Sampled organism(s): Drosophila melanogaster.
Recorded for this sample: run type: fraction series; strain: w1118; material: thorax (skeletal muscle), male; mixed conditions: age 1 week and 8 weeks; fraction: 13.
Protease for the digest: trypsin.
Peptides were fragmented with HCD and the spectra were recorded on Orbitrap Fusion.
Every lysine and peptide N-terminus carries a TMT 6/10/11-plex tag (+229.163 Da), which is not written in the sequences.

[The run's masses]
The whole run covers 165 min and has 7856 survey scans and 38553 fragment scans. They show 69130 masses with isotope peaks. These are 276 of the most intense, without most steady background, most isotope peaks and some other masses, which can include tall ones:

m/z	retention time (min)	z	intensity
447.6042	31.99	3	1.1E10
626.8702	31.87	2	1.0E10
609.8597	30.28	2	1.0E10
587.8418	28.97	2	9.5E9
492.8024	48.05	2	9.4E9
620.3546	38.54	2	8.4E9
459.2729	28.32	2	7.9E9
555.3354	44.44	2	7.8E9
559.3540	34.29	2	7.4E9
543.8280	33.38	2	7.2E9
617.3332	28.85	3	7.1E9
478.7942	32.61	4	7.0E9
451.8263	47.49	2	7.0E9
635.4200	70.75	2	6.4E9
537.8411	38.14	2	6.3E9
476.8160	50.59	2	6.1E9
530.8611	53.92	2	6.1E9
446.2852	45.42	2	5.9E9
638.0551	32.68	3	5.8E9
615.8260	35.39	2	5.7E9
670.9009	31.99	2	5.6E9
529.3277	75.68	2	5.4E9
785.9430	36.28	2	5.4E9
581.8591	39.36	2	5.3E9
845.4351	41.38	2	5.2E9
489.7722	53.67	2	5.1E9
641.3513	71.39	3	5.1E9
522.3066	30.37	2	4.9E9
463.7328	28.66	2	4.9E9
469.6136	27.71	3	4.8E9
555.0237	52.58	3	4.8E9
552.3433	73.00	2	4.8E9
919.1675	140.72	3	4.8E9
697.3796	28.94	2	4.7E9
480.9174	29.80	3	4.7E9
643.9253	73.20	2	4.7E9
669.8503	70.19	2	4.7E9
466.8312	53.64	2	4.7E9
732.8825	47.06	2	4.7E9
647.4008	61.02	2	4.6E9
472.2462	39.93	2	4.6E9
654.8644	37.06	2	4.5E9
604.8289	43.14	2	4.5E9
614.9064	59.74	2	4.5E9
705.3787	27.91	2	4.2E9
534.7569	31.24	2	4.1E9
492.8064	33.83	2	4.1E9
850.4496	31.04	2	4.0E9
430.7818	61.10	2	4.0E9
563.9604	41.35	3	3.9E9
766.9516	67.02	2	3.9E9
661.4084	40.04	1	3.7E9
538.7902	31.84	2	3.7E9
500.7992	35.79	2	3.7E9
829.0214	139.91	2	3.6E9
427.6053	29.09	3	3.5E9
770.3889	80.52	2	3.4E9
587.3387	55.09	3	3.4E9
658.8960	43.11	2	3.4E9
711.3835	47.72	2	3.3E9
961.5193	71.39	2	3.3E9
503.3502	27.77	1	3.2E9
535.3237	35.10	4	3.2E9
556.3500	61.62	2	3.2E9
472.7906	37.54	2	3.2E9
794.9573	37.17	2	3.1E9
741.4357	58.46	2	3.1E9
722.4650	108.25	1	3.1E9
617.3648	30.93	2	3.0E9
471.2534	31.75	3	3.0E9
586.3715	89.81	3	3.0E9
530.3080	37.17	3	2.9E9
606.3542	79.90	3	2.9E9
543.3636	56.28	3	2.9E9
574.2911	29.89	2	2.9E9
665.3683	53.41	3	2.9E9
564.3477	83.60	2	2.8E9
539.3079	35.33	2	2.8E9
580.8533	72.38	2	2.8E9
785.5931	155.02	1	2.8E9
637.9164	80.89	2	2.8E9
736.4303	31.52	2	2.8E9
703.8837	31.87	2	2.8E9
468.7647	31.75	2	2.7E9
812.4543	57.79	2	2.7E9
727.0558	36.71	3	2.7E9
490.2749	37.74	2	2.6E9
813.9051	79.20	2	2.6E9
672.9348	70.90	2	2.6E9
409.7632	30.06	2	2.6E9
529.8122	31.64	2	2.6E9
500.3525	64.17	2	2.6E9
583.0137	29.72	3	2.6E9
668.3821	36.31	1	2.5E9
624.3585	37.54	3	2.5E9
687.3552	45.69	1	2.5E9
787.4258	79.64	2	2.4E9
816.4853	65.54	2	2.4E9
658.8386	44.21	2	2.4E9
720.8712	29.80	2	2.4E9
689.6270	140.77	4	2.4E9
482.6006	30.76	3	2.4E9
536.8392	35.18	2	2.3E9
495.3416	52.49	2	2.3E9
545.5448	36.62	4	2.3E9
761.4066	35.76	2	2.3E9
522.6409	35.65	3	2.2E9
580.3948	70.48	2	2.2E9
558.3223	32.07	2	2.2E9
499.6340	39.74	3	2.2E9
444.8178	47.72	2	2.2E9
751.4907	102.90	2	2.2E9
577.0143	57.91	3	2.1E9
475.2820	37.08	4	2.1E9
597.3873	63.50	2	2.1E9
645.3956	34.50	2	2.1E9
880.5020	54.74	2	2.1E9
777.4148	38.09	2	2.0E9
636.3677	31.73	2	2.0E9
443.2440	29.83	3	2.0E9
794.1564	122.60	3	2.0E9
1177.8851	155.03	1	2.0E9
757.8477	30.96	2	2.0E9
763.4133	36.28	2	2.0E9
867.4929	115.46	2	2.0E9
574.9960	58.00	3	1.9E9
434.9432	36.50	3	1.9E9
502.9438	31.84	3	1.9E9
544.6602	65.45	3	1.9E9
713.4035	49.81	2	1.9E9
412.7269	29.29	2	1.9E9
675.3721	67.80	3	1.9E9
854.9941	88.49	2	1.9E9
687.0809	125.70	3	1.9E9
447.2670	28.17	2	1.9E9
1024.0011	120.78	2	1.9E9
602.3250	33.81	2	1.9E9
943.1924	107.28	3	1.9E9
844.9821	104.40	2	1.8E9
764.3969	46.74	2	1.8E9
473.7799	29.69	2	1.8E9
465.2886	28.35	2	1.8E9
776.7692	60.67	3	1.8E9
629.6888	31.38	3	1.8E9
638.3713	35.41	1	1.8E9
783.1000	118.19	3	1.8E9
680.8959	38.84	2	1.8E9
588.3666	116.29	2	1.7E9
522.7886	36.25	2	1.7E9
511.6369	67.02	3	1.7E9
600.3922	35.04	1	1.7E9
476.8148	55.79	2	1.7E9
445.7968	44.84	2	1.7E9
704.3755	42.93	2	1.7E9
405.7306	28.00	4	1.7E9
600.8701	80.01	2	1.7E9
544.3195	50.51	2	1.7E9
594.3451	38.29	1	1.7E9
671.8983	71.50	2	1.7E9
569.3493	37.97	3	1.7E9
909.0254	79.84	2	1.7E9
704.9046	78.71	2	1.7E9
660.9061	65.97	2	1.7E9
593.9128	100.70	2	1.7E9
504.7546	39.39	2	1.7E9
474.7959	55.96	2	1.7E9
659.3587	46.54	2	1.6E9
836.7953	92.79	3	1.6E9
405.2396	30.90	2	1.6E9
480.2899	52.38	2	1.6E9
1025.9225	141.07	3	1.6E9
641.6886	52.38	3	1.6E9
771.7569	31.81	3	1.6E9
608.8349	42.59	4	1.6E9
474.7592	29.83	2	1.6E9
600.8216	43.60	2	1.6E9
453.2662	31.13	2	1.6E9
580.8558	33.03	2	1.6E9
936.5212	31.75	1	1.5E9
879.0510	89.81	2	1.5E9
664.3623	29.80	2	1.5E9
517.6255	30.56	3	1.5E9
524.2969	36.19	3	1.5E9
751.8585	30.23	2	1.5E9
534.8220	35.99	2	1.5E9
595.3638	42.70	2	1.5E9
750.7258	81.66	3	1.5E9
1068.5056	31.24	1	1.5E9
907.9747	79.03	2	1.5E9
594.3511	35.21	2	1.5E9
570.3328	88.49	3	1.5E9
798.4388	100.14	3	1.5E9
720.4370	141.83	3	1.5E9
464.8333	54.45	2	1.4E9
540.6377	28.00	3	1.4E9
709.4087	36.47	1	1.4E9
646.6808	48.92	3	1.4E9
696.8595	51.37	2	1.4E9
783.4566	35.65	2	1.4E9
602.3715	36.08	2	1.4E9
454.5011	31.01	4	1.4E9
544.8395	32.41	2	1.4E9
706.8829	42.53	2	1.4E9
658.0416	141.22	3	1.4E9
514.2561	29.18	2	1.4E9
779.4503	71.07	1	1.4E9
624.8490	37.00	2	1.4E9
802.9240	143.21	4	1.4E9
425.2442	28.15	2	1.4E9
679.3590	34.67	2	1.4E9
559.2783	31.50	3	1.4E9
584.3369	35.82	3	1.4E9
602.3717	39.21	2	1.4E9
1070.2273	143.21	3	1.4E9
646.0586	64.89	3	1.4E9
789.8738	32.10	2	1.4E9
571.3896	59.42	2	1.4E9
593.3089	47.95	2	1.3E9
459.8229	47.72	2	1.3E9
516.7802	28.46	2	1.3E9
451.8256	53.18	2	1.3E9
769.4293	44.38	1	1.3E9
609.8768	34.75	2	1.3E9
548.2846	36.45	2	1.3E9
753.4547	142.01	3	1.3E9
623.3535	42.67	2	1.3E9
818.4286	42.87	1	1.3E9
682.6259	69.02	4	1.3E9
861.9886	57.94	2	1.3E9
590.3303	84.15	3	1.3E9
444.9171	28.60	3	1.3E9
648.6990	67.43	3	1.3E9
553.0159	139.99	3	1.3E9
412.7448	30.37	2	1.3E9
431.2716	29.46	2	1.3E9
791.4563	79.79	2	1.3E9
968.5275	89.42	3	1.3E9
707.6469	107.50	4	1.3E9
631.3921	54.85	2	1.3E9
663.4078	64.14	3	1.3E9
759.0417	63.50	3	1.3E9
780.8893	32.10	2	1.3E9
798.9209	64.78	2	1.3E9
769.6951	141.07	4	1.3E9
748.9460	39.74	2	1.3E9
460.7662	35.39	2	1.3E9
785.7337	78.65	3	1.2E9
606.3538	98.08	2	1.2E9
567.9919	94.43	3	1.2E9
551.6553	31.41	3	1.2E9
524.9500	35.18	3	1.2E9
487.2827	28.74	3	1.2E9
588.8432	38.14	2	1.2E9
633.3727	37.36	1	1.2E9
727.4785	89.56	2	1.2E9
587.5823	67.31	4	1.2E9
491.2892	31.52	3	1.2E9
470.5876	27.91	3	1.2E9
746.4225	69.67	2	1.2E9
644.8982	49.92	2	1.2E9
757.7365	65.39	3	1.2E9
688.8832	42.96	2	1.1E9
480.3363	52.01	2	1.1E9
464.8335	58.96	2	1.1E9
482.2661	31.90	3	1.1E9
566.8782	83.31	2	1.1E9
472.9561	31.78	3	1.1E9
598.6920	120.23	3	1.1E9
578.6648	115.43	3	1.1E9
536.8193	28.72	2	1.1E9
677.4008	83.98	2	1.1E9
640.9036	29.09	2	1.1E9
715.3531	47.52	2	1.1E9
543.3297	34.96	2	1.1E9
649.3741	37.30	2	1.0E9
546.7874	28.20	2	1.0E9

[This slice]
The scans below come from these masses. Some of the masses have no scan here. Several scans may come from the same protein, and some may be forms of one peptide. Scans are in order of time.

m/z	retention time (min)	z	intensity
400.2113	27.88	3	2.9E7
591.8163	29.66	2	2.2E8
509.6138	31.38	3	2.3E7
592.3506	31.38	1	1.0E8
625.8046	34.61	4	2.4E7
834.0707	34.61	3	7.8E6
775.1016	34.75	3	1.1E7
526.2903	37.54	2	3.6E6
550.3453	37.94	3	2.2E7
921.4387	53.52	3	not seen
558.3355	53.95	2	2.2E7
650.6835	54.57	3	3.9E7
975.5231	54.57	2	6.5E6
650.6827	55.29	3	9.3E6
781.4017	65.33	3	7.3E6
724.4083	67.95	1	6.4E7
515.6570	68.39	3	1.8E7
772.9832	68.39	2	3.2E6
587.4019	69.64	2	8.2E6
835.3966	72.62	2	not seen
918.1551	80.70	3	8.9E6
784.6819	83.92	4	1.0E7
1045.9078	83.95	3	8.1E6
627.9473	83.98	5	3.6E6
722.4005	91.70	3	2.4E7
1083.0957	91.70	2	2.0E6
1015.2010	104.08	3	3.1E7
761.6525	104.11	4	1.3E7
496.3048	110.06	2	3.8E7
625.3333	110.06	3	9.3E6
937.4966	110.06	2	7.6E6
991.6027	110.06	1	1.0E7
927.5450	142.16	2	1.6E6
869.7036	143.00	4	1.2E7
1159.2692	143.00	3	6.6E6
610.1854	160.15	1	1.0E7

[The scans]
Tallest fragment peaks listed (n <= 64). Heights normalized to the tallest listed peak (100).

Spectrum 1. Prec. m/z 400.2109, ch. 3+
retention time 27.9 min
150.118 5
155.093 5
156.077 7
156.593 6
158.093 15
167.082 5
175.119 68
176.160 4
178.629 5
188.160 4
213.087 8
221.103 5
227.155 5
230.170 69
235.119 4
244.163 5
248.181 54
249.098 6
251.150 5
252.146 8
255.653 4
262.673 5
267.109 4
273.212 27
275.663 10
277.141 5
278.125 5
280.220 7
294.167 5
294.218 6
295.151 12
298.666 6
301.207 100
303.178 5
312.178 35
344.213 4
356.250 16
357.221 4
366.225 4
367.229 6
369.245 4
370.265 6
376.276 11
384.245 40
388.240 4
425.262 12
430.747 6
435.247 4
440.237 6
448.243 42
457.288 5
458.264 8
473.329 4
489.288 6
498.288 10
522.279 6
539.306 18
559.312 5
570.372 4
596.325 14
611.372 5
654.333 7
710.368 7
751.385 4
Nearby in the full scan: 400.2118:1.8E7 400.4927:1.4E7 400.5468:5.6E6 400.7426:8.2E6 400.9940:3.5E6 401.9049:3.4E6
Peptide: AM[Oxidation]PDNLHR
Conf.: 99%
Ions assigned: 175.119 = y1, 312.178 = y2, 156.593 = y2++, 425.262 = y3, 539.306 = y4, 654.333 = y5, 751.385 = y6, 301.207 = b1, 448.243 = b2, 158.093 = y1-NH3, 294.167 = y2-H2O, 295.151 = y2-NH3, 522.279 = y4-NH3, 384.245 = b2-CH4SO, 596.325 = b4-CH4SO, 710.368 = b5-CH4SO, 273.212 = a1, 213.087 = int PD, 251.150 = int LH, 230.170 = whole tag

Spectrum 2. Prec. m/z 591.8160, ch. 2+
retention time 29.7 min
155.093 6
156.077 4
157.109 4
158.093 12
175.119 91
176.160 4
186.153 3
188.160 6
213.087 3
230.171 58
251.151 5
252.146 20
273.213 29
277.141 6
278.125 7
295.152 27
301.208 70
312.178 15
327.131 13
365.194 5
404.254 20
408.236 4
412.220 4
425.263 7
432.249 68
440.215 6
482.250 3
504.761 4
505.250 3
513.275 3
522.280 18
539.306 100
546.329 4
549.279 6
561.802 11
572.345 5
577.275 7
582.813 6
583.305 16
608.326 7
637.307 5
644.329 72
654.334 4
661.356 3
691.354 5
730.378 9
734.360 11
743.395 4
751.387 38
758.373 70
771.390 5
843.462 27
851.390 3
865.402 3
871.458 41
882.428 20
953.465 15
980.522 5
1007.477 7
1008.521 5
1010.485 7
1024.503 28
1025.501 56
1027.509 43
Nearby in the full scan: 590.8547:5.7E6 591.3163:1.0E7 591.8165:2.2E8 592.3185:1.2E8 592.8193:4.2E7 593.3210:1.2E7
Against scan 1, this peptide measures about 15.99 Da lighter. The peaks in common include scan 1's b1, y1, y2, y3, y4, y5 and y6. Moved by the same mass: scan 1's b2 to 432.249.
Peptide: AMPDNLHR
Conf.: 99%
Ions assigned: 175.119 = y1, 312.178 = y2, 425.263 = y3, 539.306 = y4, 654.334 = y5, 751.387 = y6, 882.428 = y7, 301.208 = b1, 432.249 = b2, 644.329 = b4, 758.373 = b5, 871.458 = b6, 1008.521 = b7, 504.761 = b7++, 157.109 = y1-H2O, 158.093 = y1-NH3, 295.152 = y2-NH3, 408.236 = y3-NH3, 522.280 = y4-NH3, 637.307 = y5-NH3, 734.360 = y6-NH3, 865.402 = y7-NH3, 273.213 = a1, 404.254 = a2, 730.378 = a5, 843.462 = a6, 980.522 = a7, 582.813 = p-H2O++, 583.305 = p-NH3++, 213.087 = int PD, 251.151 = int LH, 327.131 = int PDN, 365.194 = int NLH, 440.215 = int PDNL, 577.275 = int PDNLH, 230.171 = whole tag

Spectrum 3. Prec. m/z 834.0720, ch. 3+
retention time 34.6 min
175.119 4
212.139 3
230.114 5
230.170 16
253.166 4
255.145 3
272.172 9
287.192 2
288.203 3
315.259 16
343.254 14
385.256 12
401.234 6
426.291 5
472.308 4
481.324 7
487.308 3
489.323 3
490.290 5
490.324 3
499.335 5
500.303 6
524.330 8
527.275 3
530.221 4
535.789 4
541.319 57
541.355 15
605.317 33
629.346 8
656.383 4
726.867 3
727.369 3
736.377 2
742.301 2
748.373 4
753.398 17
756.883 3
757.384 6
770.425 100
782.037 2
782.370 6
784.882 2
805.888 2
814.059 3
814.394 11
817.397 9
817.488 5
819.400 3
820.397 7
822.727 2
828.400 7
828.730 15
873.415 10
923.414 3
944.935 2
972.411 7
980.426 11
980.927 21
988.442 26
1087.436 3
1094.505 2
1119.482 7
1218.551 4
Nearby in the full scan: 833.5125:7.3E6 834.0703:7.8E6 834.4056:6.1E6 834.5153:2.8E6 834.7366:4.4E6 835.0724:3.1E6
Peptide: GNVEEDDMVPDREEDIRPR
Conf.: 99%
Ions assigned: 175.119 = y1, 272.172 = y2, 541.355 = y4, 656.383 = y5, 535.789 = y8++, 756.883 = y12++, 814.394 = y13++, 287.192 = b1, 401.234 = b2, 500.303 = b3, 629.346 = b4, 873.415 = b6, 988.442 = b7, 1119.482 = b8, 1218.551 = b9, 980.426 = b15++, 255.145 = y2-NH3, 524.330 = y4-NH3, 527.275 = y8-NH3++, 748.373 = y12-NH3++, 805.888 = y13-NH3++, 472.308 = a3, 828.400 = p-NH3+++, 530.221 = int DREE, 742.301 = int PDREED, 230.170 = whole tag, 828.730 = p-NH3+++ isotope, 980.927 = b15++ isotope

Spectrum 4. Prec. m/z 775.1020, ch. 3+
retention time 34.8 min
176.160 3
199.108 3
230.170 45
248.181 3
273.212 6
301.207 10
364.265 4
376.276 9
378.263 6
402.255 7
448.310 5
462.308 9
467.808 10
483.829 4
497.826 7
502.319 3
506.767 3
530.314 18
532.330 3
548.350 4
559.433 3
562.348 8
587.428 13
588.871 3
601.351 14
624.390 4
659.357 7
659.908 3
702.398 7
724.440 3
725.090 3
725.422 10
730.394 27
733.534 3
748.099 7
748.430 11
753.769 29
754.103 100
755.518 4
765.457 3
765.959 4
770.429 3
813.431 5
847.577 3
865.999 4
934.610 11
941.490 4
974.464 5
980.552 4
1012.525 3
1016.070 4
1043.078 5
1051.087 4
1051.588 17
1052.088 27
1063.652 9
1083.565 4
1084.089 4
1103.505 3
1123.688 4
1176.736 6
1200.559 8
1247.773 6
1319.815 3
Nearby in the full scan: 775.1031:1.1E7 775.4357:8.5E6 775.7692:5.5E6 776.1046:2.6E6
Peptide: ATQAEM[Oxidation]QAALESNKK
Conf.: 99%
Ions assigned: 376.276 = y1, 733.534 = y2, 847.577 = y3, 934.610 = y4, 467.808 = y4++, 1063.652 = y5, 532.330 = y5++, 1176.736 = y6, 588.871 = y6++, 1247.773 = y7, 624.390 = y7++, 659.908 = y8++, 301.207 = b1, 402.255 = b2, 530.314 = b3, 601.351 = b4, 730.394 = b5, 813.431 = b6-CH4SO, 941.490 = b7-CH4SO, 1012.525 = b8-CH4SO, 1083.565 = b9-CH4SO, 273.212 = a1, 502.319 = a3, 702.398 = a5, 753.769 = p-CH4SO+++, 230.170 = whole tag

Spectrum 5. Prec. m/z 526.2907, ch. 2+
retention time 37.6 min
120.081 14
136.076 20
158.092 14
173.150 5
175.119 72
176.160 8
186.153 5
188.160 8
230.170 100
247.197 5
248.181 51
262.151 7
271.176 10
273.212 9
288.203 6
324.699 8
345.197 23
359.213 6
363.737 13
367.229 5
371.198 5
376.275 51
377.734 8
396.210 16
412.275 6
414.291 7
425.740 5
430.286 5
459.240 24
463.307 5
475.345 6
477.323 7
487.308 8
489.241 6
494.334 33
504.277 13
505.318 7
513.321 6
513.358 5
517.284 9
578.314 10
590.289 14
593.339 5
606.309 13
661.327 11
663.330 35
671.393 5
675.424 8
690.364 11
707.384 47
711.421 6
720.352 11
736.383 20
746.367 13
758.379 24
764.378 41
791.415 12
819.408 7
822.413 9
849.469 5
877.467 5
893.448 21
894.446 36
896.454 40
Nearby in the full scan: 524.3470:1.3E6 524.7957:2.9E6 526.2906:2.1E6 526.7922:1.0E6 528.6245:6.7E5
Peptide: DNFGTLR
Conf.: 99%
Ions assigned: 175.119 = y1, 288.203 = y2, 593.339 = y5, 707.384 = y6, 345.197 = b1, 459.240 = b2, 606.309 = b3, 663.330 = b4, 764.378 = b5, 877.467 = b6, 158.092 = y1-NH3, 271.176 = y2-NH3, 690.364 = y6-NH3, 746.367 = b5-H2O, 578.314 = a3, 736.383 = a5, 849.469 = a6, 517.284 = p-H2O++, 120.081 = imm(F), 230.170 = whole tag

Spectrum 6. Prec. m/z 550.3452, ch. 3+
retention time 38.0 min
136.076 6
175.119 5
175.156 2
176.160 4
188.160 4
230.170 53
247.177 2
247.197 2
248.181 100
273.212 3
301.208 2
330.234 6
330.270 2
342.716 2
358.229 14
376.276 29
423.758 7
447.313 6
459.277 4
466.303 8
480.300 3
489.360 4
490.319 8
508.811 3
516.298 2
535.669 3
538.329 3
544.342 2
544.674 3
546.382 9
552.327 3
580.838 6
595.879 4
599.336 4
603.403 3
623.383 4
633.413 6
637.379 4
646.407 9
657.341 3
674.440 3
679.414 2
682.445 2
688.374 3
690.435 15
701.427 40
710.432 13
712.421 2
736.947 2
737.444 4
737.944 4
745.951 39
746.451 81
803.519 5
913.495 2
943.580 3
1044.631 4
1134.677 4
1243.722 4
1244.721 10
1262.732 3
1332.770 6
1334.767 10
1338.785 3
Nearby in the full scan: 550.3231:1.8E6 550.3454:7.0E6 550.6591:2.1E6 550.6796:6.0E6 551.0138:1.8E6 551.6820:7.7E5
Peptide: DNSLKSGLK
Conf.: 55%
Not ruled out: none of these (prob. 45%)
Ions assigned: 376.276 = y1, 489.360 = y2, 546.382 = y3, 633.413 = y4, 508.811 = b5++, 552.327 = b6++, 580.838 = b7++, 637.379 = b8++, 544.342 = p-H2O+++, 544.674 = p-NH3+++, 230.170 = whole tag

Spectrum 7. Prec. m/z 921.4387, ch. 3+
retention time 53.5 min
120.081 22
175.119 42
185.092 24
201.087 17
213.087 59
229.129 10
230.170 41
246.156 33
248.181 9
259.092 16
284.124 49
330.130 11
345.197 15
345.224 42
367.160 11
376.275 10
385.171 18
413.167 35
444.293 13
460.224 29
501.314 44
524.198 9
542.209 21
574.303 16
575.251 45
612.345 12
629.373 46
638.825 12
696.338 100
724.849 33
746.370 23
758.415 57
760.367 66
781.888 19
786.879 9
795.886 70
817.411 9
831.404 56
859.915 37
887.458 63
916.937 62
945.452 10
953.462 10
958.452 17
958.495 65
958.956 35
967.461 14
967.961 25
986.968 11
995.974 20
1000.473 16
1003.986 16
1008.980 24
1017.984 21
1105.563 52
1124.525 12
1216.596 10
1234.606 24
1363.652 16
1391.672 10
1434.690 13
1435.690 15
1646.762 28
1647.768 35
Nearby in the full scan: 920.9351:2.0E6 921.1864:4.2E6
Peptide: ENGAAAGNTTPDAEEFAEEQGVVAR
Conf.: 99%
Ions assigned: 175.119 = y1, 246.156 = y2, 345.224 = y3, 444.293 = y4, 501.314 = y5, 629.373 = y6, 758.415 = y7, 887.458 = y8, 958.495 = y9, 1105.563 = y10, 1234.606 = y11, 1363.652 = y12, 1434.690 = y13, 1646.762 = y15, 229.129 = y2-NH3, 612.345 = y6-NH3, 1216.596 = y11-H2O, 284.124 = int PDA, 330.130 = int AEE, 385.171 = int TPDA, 413.167 = int PDAE, 542.209 = int PDAEE, 120.081 = imm(F), 230.170 = whole tag, 1435.690 = y13 isotope, 1647.768 = y15 isotope

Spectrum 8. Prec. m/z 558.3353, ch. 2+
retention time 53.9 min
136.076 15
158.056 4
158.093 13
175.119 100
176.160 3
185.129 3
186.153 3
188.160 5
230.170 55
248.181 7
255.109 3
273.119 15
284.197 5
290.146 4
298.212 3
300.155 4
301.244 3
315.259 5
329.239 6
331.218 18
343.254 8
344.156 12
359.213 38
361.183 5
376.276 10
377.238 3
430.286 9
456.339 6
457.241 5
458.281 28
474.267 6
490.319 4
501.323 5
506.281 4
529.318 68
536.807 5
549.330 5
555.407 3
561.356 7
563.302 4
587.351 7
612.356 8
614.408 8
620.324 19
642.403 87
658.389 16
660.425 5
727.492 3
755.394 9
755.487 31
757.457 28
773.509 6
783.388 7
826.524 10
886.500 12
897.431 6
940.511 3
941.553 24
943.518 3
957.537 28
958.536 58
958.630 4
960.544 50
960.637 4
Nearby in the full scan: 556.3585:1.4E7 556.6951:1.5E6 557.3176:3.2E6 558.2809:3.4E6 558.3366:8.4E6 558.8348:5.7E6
Peptide: EVALLADR
Conf.: 99%
Ions assigned: 175.119 = y1, 290.146 = y2, 361.183 = y3, 474.267 = y4, 587.351 = y5, 658.389 = y6, 757.457 = y7, 359.213 = b1, 458.281 = b2, 529.318 = b3, 642.403 = b4, 755.487 = b5, 826.524 = b6, 941.553 = b7, 158.093 = y1-NH3, 273.119 = y2-NH3, 344.156 = y3-NH3, 457.241 = y4-NH3, 331.218 = a1, 430.286 = a2, 501.323 = a3, 614.408 = a4, 727.492 = a5, 549.330 = p-H2O++, 185.129 = int AL, 284.197 = int VAL, 298.212 = int ALL, 300.155 = int LAD, 230.170 = whole tag

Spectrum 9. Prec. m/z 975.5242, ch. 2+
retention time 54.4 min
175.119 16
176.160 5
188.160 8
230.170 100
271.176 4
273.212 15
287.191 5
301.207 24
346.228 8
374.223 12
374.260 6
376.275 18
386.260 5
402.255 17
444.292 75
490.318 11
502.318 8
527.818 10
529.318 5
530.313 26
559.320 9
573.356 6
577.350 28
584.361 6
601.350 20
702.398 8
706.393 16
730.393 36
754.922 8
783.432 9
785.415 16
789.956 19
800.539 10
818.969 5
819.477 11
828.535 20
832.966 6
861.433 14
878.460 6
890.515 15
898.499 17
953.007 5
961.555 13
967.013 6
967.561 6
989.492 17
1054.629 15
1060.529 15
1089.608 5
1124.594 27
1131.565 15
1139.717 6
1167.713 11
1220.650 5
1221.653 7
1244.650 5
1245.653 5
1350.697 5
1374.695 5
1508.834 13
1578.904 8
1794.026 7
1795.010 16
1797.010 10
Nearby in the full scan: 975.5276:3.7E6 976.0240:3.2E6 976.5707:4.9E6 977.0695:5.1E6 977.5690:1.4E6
Against scan 4, the neutral mass is about 373.25 Da lighter. Recurring here: scan 4's b1, b2, b3, b4, b5 and y1.
Peptide: ATQAEMQAALESNK
Conf.: 99%
Ions assigned: 376.275 = y1, 490.318 = y2, 577.350 = y3, 706.393 = y4, 819.477 = y5, 890.515 = y6, 961.555 = y7, 1089.608 = y8, 1220.650 = y9, 301.207 = b1, 402.255 = b2, 530.313 = b3, 601.350 = b4, 730.393 = b5, 861.433 = b6, 989.492 = b7, 1060.529 = b8, 1131.565 = b9, 1244.650 = b10, 273.212 = a1, 374.260 = a2, 502.318 = a3, 573.356 = a4, 702.398 = a5, 967.013 = p-NH3++, 230.170 = whole tag, 1221.653 = y9 isotope, 1245.653 = b10 isotope

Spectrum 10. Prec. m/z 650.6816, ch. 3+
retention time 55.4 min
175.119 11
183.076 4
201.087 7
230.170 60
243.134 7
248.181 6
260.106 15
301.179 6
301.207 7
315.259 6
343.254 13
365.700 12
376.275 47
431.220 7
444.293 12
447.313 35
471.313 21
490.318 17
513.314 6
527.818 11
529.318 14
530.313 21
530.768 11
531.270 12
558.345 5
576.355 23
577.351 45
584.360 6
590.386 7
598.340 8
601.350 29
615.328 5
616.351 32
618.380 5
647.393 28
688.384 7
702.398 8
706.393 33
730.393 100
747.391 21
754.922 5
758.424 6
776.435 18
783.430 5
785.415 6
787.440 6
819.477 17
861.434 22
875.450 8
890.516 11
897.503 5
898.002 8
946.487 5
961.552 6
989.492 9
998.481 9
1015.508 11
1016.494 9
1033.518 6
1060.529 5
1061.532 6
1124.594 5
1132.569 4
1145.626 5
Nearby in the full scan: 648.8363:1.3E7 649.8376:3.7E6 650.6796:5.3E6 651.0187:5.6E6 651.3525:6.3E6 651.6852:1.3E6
Same neutral mass as scan 9, in a different charge state. Shared peaks include scan 9's b8, y1, y2, y3, y4, y5, y6 and y7.
Peptide: ATQAEMQAALESNK
Conf.: 99%
Ions assigned: 376.275 = y1, 490.318 = y2, 577.351 = y3, 706.393 = y4, 819.477 = y5, 890.516 = y6, 961.552 = y7, 301.207 = b1, 530.313 = b3, 601.350 = b4, 730.393 = b5, 861.434 = b6, 989.492 = b7, 1060.529 = b8, 688.384 = y4-H2O, 702.398 = a5, 183.076 = int AE-H2O, 201.087 = int AE, 243.134 = int LE, 260.106 = int MQ, 230.170 = whole tag, 1061.532 = b8 isotope

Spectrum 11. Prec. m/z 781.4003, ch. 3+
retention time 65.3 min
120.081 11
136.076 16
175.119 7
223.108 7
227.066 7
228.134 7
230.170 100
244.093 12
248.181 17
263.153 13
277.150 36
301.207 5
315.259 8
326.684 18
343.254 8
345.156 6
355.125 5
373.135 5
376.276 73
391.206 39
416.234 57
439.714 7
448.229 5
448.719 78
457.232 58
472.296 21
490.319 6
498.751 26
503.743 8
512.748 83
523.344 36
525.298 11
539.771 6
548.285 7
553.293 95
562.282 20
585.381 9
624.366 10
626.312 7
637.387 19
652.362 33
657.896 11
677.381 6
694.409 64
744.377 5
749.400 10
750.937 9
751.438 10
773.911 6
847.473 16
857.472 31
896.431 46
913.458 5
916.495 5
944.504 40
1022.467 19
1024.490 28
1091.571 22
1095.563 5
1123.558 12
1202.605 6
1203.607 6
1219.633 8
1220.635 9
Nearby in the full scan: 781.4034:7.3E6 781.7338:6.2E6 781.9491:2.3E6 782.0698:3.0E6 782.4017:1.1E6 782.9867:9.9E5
Peptide: ADHVEDQVQFSYGNFK
Conf.: 99%
Ions assigned: 376.276 = y1, 523.344 = y2, 637.387 = y3, 694.409 = y4, 857.472 = y5, 944.504 = y6, 1091.571 = y7, 1219.633 = y8, 301.207 = b1, 416.234 = b2, 553.293 = b3, 277.150 = b3++, 652.362 = b4, 326.684 = b4++, 391.206 = b5++, 896.431 = b6, 448.719 = b6++, 1024.490 = b7, 512.748 = b7++, 1123.558 = b8, 562.282 = b8++, 626.312 = b9++, 677.381 = y4-NH3, 1202.605 = y8-NH3, 439.714 = b6-H2O++, 503.743 = b7-H2O++, 525.298 = a3, 624.366 = a4, 1095.563 = a8, 228.134 = int QV, 244.093 = int DQ, 355.125 = int EDQ-H2O, 373.135 = int EDQ, 120.081 = imm(F), 136.076 = imm(Y), 230.170 = whole tag, 1203.607 = y8-NH3 isotope, 1220.635 = y8 isotope

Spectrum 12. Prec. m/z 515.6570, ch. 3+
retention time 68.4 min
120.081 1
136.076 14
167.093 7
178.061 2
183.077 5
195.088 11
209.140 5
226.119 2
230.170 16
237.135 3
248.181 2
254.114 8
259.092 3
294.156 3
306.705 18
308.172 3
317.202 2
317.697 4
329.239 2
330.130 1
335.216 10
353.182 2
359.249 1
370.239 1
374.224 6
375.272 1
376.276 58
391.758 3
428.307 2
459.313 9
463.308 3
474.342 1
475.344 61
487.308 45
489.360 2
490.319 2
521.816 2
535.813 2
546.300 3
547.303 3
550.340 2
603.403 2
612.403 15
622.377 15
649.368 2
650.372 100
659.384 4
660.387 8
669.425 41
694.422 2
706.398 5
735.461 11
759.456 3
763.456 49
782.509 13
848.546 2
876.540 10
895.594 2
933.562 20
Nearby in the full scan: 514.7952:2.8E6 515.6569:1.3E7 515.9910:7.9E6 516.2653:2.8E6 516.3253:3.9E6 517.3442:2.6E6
Peptide: SGLYIIGHVK
Conf.: 99%
Ions assigned: 376.276 = y1, 475.344 = y2, 612.403 = y3, 306.705 = y3++, 669.425 = y4, 335.216 = y4++, 782.509 = y5, 391.758 = y5++, 895.594 = y6, 317.202 = b1, 374.224 = b2, 487.308 = b3, 650.372 = b4, 763.456 = b5, 876.540 = b6, 933.562 = b7, 535.813 = b8++, 359.249 = y1-NH3, 459.313 = a3, 622.377 = a4, 735.461 = a5, 848.546 = a6, 167.093 = int GH-CO, 195.088 = int GH, 209.140 = int HV-CO, 237.135 = int HV, 294.156 = int GHV, 308.172 = int IGH, 136.076 = imm(Y), 230.170 = whole tag

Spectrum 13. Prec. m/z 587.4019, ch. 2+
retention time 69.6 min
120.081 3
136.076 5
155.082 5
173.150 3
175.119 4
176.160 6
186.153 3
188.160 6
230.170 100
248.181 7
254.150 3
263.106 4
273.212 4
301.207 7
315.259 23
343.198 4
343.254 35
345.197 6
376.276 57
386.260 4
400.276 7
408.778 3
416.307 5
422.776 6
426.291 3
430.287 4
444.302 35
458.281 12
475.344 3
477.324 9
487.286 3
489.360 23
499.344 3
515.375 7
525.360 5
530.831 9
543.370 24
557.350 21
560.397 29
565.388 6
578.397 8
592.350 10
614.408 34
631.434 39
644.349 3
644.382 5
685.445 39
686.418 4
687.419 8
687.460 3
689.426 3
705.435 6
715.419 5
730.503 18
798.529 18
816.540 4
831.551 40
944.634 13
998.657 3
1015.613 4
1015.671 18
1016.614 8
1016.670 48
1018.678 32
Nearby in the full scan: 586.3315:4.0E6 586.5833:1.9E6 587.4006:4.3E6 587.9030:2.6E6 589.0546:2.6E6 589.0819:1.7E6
Peptide: LTVAAIK
Conf.: 99%
Ions assigned: 376.276 = y1, 489.360 = y2, 560.397 = y3, 631.434 = y4, 730.503 = y5, 831.551 = y6, 343.254 = b1, 444.302 = b2, 543.370 = b3, 614.408 = b4, 685.445 = b5, 798.529 = b6, 426.291 = b2-H2O, 525.360 = b3-H2O, 315.259 = a1, 416.307 = a2, 515.375 = a3, 578.397 = p-H2O++, 343.198 = int TVAA, 230.170 = whole tag

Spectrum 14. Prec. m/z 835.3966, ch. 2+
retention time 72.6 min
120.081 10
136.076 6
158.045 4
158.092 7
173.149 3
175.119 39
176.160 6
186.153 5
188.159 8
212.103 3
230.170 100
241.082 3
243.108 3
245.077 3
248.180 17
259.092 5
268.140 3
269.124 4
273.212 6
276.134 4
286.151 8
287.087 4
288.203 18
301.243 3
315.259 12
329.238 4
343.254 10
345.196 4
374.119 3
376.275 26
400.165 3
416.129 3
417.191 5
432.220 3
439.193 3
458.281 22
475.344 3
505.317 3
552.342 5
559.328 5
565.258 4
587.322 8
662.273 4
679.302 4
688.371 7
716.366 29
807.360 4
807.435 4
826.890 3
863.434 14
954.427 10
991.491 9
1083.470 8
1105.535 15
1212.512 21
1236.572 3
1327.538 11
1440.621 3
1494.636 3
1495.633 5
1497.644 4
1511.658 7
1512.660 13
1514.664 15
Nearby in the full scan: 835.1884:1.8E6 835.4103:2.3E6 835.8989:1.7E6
Peptide: IDEEFQNMMQR
Conf.: 99%
Ions assigned: 175.119 = y1, 565.258 = y4, 679.302 = y5, 807.360 = y6, 954.427 = y7, 1083.470 = y8, 1212.512 = y9, 1327.538 = y10, 343.254 = b1, 458.281 = b2, 587.322 = b3, 716.366 = b4, 863.434 = b5, 991.491 = b6, 1105.535 = b7, 1236.572 = b8, 158.092 = y1-NH3, 286.151 = y2-NH3, 417.191 = y3-NH3, 662.273 = y5-NH3, 315.259 = a1, 559.328 = a3, 688.371 = a4, 826.890 = p-NH3++, 241.082 = int EE-H2O, 243.108 = int QN, 245.077 = int DE, 259.092 = int EE, 276.134 = int FQ, 374.119 = int DEE, 120.081 = imm(F), 230.170 = whole tag

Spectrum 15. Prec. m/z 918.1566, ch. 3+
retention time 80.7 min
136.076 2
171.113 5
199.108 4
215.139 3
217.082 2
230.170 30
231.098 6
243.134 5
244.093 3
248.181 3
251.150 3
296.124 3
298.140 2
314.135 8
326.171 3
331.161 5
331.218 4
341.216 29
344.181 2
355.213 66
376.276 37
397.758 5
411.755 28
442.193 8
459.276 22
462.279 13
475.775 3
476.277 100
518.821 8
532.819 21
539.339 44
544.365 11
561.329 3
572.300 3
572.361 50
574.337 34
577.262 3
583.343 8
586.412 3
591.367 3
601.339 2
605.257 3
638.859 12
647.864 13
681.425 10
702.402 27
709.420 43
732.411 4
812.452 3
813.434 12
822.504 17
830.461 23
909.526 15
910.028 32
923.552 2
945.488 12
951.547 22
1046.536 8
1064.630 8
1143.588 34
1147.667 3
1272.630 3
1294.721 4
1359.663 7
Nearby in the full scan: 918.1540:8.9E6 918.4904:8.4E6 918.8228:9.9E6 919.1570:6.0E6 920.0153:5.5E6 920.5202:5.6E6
Peptide: TQLHLEITEVSEPTDQYYK
Conf.: 99%
Ions assigned: 376.276 = y1, 539.339 = y2, 702.402 = y3, 830.461 = y4, 945.488 = y5, 1046.536 = y6, 1143.588 = y7, 572.300 = y7++, 1272.630 = y8, 1359.663 = y9, 331.218 = b1, 459.276 = b2, 572.361 = b3, 709.420 = b4, 355.213 = b4++, 822.504 = b5, 411.755 = b5++, 951.547 = b6, 476.277 = b6++, 1064.630 = b7, 532.819 = b7++, 583.343 = b8++, 1294.721 = b9, 647.864 = b9++, 812.452 = y4-H2O, 813.434 = y4-NH3, 1147.667 = b8-H2O, 574.337 = b8-H2O++, 638.859 = b9-H2O++, 544.365 = a3, 681.425 = a4, 923.552 = a6, 171.113 = int PT-CO, 199.108 = int PT, 215.139 = int IT, 217.082 = int SE, 231.098 = int TE, 243.134 = int LE, 244.093 = int DQ, 251.150 = int LH, 296.124 = int SEP-H2O, 314.135 = int SEP, 326.171 = int EIT-H2O, 344.181 = int EIT, 442.193 = int PTDQ, 605.257 = int PTDQY, 136.076 = imm(Y), 230.170 = whole tag

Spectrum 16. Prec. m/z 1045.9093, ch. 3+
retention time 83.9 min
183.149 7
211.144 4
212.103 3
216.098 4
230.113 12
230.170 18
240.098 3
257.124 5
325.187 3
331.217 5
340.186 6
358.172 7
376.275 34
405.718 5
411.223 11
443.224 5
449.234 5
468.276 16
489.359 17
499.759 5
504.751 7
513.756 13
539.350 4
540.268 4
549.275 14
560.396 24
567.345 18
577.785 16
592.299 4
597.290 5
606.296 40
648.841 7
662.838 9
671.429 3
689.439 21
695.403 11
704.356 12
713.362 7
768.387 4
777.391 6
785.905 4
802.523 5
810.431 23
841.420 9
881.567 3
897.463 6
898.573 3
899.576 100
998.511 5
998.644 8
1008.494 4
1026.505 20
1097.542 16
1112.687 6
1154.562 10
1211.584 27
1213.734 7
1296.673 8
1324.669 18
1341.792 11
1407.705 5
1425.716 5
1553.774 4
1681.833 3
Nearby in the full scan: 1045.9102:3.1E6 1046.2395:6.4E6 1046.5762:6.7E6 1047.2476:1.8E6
Peptide: THVQDSEAGGITQQIGATNVPIEAIK
Conf.: 99%
Ions assigned: 376.275 = y1, 489.359 = y2, 560.396 = y3, 689.439 = y4, 802.523 = y5, 899.576 = y6, 998.644 = y7, 1112.687 = y8, 1213.734 = y9, 1341.792 = y11, 331.217 = b1, 468.276 = b2, 567.345 = b3, 695.403 = b4, 810.431 = b5, 405.718 = b5++, 897.463 = b6, 449.234 = b6++, 1026.505 = b7, 513.756 = b7++, 1097.542 = b8, 549.275 = b8++, 1154.562 = b9, 577.785 = b9++, 1211.584 = b10, 606.296 = b10++, 1324.669 = b11, 662.838 = b11++, 1425.716 = b12, 713.362 = b12++, 1553.774 = b13, 777.391 = b13++, 1681.833 = b14, 841.420 = b14++, 671.429 = y4-H2O, 881.567 = y6-H2O, 1008.494 = b7-H2O, 504.751 = b7-H2O++, 540.268 = b8-H2O++, 597.290 = b10-H2O++, 1407.705 = b12-H2O, 704.356 = b12-H2O++, 768.387 = b13-H2O++, 539.350 = a3, 998.511 = a7, 1296.673 = a11, 183.149 = int PI-CO, 211.144 = int PI, 212.103 = int TQ-H2O, 216.098 = int TN, 230.113 = int TQ, 257.124 = int QQ, 340.186 = int PIE, 358.172 = int TQQ, 411.223 = int PIEA, 230.170 = whole tag

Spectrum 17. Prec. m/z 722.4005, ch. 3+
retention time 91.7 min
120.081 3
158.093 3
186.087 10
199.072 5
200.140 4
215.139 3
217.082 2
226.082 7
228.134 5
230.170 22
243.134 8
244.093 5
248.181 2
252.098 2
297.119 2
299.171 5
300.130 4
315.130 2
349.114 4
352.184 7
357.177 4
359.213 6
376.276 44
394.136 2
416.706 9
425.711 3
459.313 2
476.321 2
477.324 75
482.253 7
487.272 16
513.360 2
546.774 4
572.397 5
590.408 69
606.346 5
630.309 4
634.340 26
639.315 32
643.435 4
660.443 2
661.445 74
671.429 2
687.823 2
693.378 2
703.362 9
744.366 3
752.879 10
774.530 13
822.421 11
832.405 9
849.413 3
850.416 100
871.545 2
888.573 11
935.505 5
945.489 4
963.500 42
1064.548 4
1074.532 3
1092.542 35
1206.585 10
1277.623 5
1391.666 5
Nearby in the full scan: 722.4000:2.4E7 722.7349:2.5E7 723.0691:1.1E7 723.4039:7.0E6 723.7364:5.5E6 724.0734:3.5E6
Peptide: EQFSELENANLALTK
Conf.: 99%
Ions assigned: 376.276 = y1, 477.324 = y2, 590.408 = y3, 661.445 = y4, 774.530 = y5, 888.573 = y6, 359.213 = b1, 487.272 = b2, 634.340 = b3, 850.416 = b5, 963.500 = b6, 1092.542 = b7, 1206.585 = b8, 1277.623 = b9, 1391.666 = b10, 459.313 = y2-H2O, 572.397 = y3-H2O, 643.435 = y4-H2O, 871.545 = y6-NH3, 703.362 = b4-H2O, 832.405 = b5-H2O, 945.489 = b6-H2O, 1074.532 = b7-H2O, 606.346 = a3, 822.421 = a5, 935.505 = a6, 1064.548 = a7, 158.093 = int NA-CO, 186.087 = int NA, 199.072 = int SE-H2O, 200.140 = int NL-CO, 215.139 = int LT, 217.082 = int SE, 226.082 = int EN-H2O, 228.134 = int NL, 243.134 = int EL, 244.093 = int EN, 297.119 = int ENA-H2O, 299.171 = int ANL, 300.130 = int NAN, 315.130 = int ENA, 357.177 = int LEN, 120.081 = imm(F), 230.170 = whole tag

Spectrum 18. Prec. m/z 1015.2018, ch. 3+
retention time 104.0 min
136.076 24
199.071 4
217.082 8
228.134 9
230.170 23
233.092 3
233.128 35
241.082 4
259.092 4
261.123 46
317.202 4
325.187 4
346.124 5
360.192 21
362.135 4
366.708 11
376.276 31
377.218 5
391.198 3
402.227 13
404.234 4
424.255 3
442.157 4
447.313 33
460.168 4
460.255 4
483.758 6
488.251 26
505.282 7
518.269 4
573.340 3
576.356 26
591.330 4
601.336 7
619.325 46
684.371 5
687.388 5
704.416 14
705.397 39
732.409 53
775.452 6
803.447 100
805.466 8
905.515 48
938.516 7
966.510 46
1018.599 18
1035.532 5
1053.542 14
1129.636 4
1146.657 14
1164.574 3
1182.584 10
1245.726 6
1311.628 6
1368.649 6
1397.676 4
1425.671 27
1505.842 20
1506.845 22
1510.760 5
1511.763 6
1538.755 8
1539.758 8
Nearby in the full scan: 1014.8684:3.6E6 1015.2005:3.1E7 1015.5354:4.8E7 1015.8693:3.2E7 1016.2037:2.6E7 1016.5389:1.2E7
Peptide: SSTNLAYSEEGGIPYVQITVEEAK
Conf.: 99%
Ions assigned: 376.276 = y1, 447.313 = y2, 576.356 = y3, 705.397 = y4, 905.515 = y6, 1018.599 = y7, 1146.657 = y8, 1245.726 = y9, 1505.842 = y11, 317.202 = b1, 404.234 = b2, 505.282 = b3, 619.325 = b4, 732.409 = b5, 803.447 = b6, 966.510 = b7, 1053.542 = b8, 1182.584 = b9, 1311.628 = b10, 1368.649 = b11, 1425.671 = b12, 1538.755 = b13, 687.388 = y4-H2O, 1129.636 = y8-NH3, 1035.532 = b8-H2O, 1164.574 = b9-H2O, 591.330 = a4, 704.416 = a5, 775.452 = a6, 938.516 = a7, 1397.676 = a12, 1510.760 = a13, 199.071 = int SE-H2O, 217.082 = int SE, 228.134 = int NL, 233.128 = int PY-CO, 241.082 = int EE-H2O, 259.092 = int EE, 261.123 = int PY, 325.187 = int GGIP, 346.124 = int SEE, 360.192 = int PYV, 391.198 = int YVQ, 488.251 = int PYVQ, 601.336 = int PYVQI, 136.076 = imm(Y), 230.170 = whole tag, 1506.845 = y11 isotope, 1511.763 = a13 isotope, 1539.758 = b13 isotope

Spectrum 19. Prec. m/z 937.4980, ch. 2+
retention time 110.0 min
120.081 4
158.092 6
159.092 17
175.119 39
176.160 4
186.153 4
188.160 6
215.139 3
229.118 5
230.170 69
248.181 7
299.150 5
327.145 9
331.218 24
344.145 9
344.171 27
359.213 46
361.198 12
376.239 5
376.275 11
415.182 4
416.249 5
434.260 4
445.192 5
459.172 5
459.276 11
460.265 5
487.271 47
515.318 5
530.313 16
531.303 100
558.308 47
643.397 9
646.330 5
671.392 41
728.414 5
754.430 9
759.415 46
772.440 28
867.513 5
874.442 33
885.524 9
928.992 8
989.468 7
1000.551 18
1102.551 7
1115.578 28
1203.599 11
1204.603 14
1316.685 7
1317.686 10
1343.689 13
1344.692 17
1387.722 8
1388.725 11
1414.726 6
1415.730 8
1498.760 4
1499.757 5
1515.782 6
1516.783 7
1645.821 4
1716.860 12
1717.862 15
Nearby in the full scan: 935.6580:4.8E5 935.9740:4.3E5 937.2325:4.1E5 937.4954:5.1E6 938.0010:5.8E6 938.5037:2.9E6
Peptide: EQALTLDDLDAVWR
Conf.: 99%
Ions assigned: 175.119 = y1, 361.198 = y2, 460.265 = y3, 531.303 = y4, 646.330 = y5, 759.415 = y6, 874.442 = y7, 989.468 = y8, 1102.551 = y9, 1203.599 = y10, 1316.685 = y11, 1387.722 = y12, 1515.782 = y13, 359.213 = b1, 487.271 = b2, 558.308 = b3, 671.392 = b4, 772.440 = b5, 885.524 = b6, 1000.551 = b7, 1115.578 = b8, 1343.689 = b10, 1414.726 = b11, 158.092 = y1-NH3, 344.171 = y2-NH3, 1498.760 = y13-NH3, 754.430 = b5-H2O, 867.513 = b6-H2O, 331.218 = a1, 459.276 = a2, 530.313 = a3, 643.397 = a4, 215.139 = int LT, 229.118 = int LD, 344.145 = int LDD, 415.182 = int DLDA, 445.192 = int TLDD, 459.172 = int DDLD, 159.092 = imm(W), 230.170 = whole tag, 1204.603 = y10 isotope, 1317.686 = y11 isotope, 1344.692 = b10 isotope, 1388.725 = y12 isotope, 1415.730 = b11 isotope, 1499.757 = y13-NH3 isotope, 1516.783 = y13 isotope

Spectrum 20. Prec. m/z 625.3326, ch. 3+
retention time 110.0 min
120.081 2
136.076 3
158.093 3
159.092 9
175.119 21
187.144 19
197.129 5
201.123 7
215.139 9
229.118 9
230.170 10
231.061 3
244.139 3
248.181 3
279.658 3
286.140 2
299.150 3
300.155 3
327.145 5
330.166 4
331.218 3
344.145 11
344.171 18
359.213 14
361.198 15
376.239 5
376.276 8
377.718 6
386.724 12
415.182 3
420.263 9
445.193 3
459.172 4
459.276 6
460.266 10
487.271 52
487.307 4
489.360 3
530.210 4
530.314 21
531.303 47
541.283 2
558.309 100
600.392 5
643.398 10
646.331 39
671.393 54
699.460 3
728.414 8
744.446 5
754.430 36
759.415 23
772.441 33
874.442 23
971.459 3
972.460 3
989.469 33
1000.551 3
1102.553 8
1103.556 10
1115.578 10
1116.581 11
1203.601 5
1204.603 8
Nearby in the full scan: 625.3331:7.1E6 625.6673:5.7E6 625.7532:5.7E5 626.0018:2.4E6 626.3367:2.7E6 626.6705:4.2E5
The same neutral mass as scan 19, at another charge and at about the same time. The peaks in common include scan 19's y3, y4, y5, y6, y7, y8, y9 and y10.
Peptide: EQALTLDDLDAVWR
Conf.: 99%
Ions assigned: 175.119 = y1, 361.198 = y2, 460.266 = y3, 531.303 = y4, 646.331 = y5, 759.415 = y6, 874.442 = y7, 989.469 = y8, 1102.553 = y9, 1203.601 = y10, 359.213 = b1, 487.271 = b2, 558.309 = b3, 671.393 = b4, 772.441 = b5, 1000.551 = b7, 1115.578 = b8, 158.093 = y1-NH3, 344.171 = y2-NH3, 971.459 = y8-H2O, 541.283 = b3-NH3, 754.430 = b5-H2O, 331.218 = a1, 459.276 = a2, 530.314 = a3, 643.398 = a4, 744.446 = a5, 187.144 = int LT-CO, 197.129 = int LT-H2O, 201.123 = int LD-CO, 215.139 = int LT, 229.118 = int LD, 231.061 = int DD, 286.140 = int DAV, 300.155 = int LDA, 330.166 = int TLD, 344.145 = int LDD, 415.182 = int DLDA, 445.193 = int TLDD, 459.172 = int DDLD, 159.092 = imm(W), 230.170 = whole tag, 972.460 = y8-H2O isotope, 1103.556 = y9 isotope, 1116.581 = b8 isotope

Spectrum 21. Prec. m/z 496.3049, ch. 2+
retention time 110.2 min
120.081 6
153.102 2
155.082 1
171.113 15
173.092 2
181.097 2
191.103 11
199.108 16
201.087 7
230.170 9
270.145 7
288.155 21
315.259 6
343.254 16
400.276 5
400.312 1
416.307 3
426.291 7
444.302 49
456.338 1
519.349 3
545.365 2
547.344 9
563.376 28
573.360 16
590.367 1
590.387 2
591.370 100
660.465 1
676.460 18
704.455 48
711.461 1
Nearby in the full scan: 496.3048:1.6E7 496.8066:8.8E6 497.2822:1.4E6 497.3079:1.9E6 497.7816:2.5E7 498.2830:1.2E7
Peptide: LTFLPTA
Conf.: 98%
Ions assigned: 191.103 = y2, 288.155 = y3, 343.254 = b1, 444.302 = b2, 591.370 = b3, 704.455 = b4, 173.092 = y2-H2O, 270.145 = y3-H2O, 426.291 = b2-H2O, 573.360 = b3-H2O, 315.259 = a1, 416.307 = a2, 563.376 = a3, 676.460 = a4, 171.113 = int PT-CO, 181.097 = int PT-H2O, 199.108 = int PT, 120.081 = imm(F), 230.170 = whole tag

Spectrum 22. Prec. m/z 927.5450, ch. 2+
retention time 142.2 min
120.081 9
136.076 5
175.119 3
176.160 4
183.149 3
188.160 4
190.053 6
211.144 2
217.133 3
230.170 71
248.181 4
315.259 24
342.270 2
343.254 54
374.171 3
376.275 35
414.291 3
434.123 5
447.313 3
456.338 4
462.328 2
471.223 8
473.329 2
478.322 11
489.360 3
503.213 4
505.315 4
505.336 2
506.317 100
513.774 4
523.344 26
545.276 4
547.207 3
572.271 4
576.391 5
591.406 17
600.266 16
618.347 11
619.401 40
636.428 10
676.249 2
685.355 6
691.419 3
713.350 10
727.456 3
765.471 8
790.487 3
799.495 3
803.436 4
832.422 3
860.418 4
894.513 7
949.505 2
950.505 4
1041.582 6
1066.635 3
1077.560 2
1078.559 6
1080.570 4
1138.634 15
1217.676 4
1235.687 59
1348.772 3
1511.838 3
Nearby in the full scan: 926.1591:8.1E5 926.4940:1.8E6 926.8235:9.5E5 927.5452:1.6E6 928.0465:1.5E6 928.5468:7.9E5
Peptide: IYIPPFEEIFK
Conf.: 99%
Ions assigned: 376.275 = y1, 523.344 = y2, 636.428 = y3, 765.471 = y4, 894.513 = y5, 1041.582 = y6, 1138.634 = y7, 1235.687 = y8, 618.347 = y8++, 1348.772 = y9, 1511.838 = y10, 343.254 = b1, 506.317 = b2, 619.401 = b3, 505.336 = y2-H2O, 1217.676 = y8-H2O, 315.259 = a1, 478.322 = a2, 591.406 = a3, 183.149 = int IP-CO, 211.144 = int IP, 374.171 = int PFE, 471.223 = int PPFE, 503.213 = int PFEE, 600.266 = int PPFEE, 713.350 = int PPFEEI, 120.081 = imm(F), 136.076 = imm(Y), 230.170 = whole tag

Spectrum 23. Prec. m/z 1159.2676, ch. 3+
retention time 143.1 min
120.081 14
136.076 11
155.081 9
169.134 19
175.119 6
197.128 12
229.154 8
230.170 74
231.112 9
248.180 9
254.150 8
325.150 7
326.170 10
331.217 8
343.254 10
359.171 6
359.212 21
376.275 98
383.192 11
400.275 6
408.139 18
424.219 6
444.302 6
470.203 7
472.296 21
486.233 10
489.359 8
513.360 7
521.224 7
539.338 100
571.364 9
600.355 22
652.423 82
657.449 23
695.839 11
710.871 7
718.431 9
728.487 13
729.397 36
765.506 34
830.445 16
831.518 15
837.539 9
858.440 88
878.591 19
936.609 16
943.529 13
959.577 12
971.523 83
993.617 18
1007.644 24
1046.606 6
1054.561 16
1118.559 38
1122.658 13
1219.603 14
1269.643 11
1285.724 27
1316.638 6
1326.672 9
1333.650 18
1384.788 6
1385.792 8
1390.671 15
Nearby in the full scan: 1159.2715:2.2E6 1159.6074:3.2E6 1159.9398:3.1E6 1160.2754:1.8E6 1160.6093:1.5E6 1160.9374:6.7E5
Peptide: EIQEEIM[Oxidation]TNGPVEGAFTVYEDLILYK
Conf.: 99%
Ions assigned: 376.275 = y1, 539.338 = y2, 652.423 = y3, 765.506 = y4, 878.591 = y5, 993.617 = y6, 1122.658 = y7, 1285.724 = y8, 1384.788 = y9, 359.212 = b1, 472.296 = b2, 600.355 = b3, 729.397 = b4, 858.440 = b5, 971.523 = b6, 1118.559 = b7, 1219.603 = b8, 1333.650 = b9, 1390.671 = b10, 1054.561 = b7-CH4SO, 1269.643 = b9-CH4SO, 1326.672 = b10-CH4SO, 331.217 = a1, 444.302 = a2, 830.445 = a5, 943.529 = a6, 155.081 = int GP, 169.134 = int PV-CO, 197.128 = int PV, 254.150 = int GPV, 326.170 = int PVE, 383.192 = int GPVE, 408.139 = int YED, 521.224 = int YEDL, 120.081 = imm(F), 136.076 = imm(Y), 230.170 = whole tag, 1385.792 = y9 isotope

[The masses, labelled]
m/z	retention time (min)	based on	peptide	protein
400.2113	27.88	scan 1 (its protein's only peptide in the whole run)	AM[Oxidation]PDNLHR	LD10016p (Q9W3C3) (rests on one peptide)
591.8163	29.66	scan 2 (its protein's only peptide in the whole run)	AMPDNLHR	LD10016p (Q9W3C3) (rests on one peptide)
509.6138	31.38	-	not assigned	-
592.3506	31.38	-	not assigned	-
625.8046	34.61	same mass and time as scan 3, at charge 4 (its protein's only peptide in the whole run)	GNVEEDDMVPDREEDIRPR	Tnpo (rests on one peptide)
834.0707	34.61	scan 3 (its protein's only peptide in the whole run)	GNVEEDDMVPDREEDIRPR	Tnpo (rests on one peptide)
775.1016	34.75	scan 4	ATQAEM[Oxidation]QAALESNKK	CG17896
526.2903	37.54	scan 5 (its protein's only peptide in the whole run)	DNFGTLR	Sema1a (rests on one peptide)
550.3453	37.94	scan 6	DNSLKSGLK (uncertain)	chas, if the peptide is right
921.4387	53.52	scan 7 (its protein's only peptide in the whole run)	ENGAAAGNTTPDAEEFAEEQGVVAR	RE65032p (Q6AWP5) (rests on one peptide)
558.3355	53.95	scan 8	EVALLADR	chas
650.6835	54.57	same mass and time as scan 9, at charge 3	ATQAEMQAALESNK	CG17896
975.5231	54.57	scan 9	ATQAEMQAALESNK	CG17896
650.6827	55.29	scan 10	ATQAEMQAALESNK	CG17896
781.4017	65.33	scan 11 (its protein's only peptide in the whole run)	ADHVEDQVQFSYGNFK	Nepl11 (rests on one peptide)
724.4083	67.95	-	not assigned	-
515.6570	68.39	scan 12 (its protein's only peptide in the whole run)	SGLYIIGHVK	Solute carrier family 12 member 9 (Q9VJ75) (rests on one peptide)
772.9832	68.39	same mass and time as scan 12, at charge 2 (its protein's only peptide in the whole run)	SGLYIIGHVK	Solute carrier family 12 member 9 (Q9VJ75) (rests on one peptide)
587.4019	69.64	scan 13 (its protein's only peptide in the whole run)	LTVAAIK	raw (rests on one peptide)
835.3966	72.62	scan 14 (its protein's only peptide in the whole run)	IDEEFQNMMQR	Mef2 (rests on one peptide)
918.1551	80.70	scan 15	TQLHLEITEVSEPTDQYYK	sls
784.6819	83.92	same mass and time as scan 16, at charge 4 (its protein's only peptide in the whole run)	THVQDSEAGGITQQIGATNVPIEAIK	eIF5B (rests on one peptide)
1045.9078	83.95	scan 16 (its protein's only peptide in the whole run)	THVQDSEAGGITQQIGATNVPIEAIK	eIF5B (rests on one peptide)
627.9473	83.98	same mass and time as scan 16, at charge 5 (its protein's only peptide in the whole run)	THVQDSEAGGITQQIGATNVPIEAIK	eIF5B (rests on one peptide)
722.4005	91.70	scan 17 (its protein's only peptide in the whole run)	EQFSELENANLALTK	gek (rests on one peptide)
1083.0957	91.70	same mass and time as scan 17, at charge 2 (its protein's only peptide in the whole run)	EQFSELENANLALTK	gek (rests on one peptide)
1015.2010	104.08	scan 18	SSTNLAYSEEGGIPYVQITVEEAK	sls
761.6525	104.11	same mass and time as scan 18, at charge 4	SSTNLAYSEEGGIPYVQITVEEAK	sls
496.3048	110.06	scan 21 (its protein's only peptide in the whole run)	LTFLPTA	eIF3f1 (rests on one peptide)
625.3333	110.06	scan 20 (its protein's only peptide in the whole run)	EQALTLDDLDAVWR	faf (rests on one peptide)
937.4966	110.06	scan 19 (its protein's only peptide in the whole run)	EQALTLDDLDAVWR	faf (rests on one peptide)
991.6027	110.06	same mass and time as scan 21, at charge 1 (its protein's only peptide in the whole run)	LTFLPTA	eIF3f1 (rests on one peptide)
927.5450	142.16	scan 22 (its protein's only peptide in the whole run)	IYIPPFEEIFK	ncm (rests on one peptide)
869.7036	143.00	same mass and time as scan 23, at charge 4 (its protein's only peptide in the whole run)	EIQEEIM[Oxidation]TNGPVEGAFTVYEDLILYK	CtsB (rests on one peptide)
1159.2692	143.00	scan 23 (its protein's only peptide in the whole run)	EIQEEIM[Oxidation]TNGPVEGAFTVYEDLILYK	CtsB (rests on one peptide)
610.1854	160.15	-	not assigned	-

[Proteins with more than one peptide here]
- Scans 4, 9 and 10: 2 peptides of Probable methylmalonate-semialdehyde/malonate-semialdehyde dehydrogenase [acylating], mitochondrial (CG17896, Q7KW39). These scans cover residues 60-74 of its 520 residues.
- Scans 15 and 18: 2 peptides of Titin (sls, M9PEA0). These scans cover residues 9354-9377 and 12047-12065 of its 18468 residues.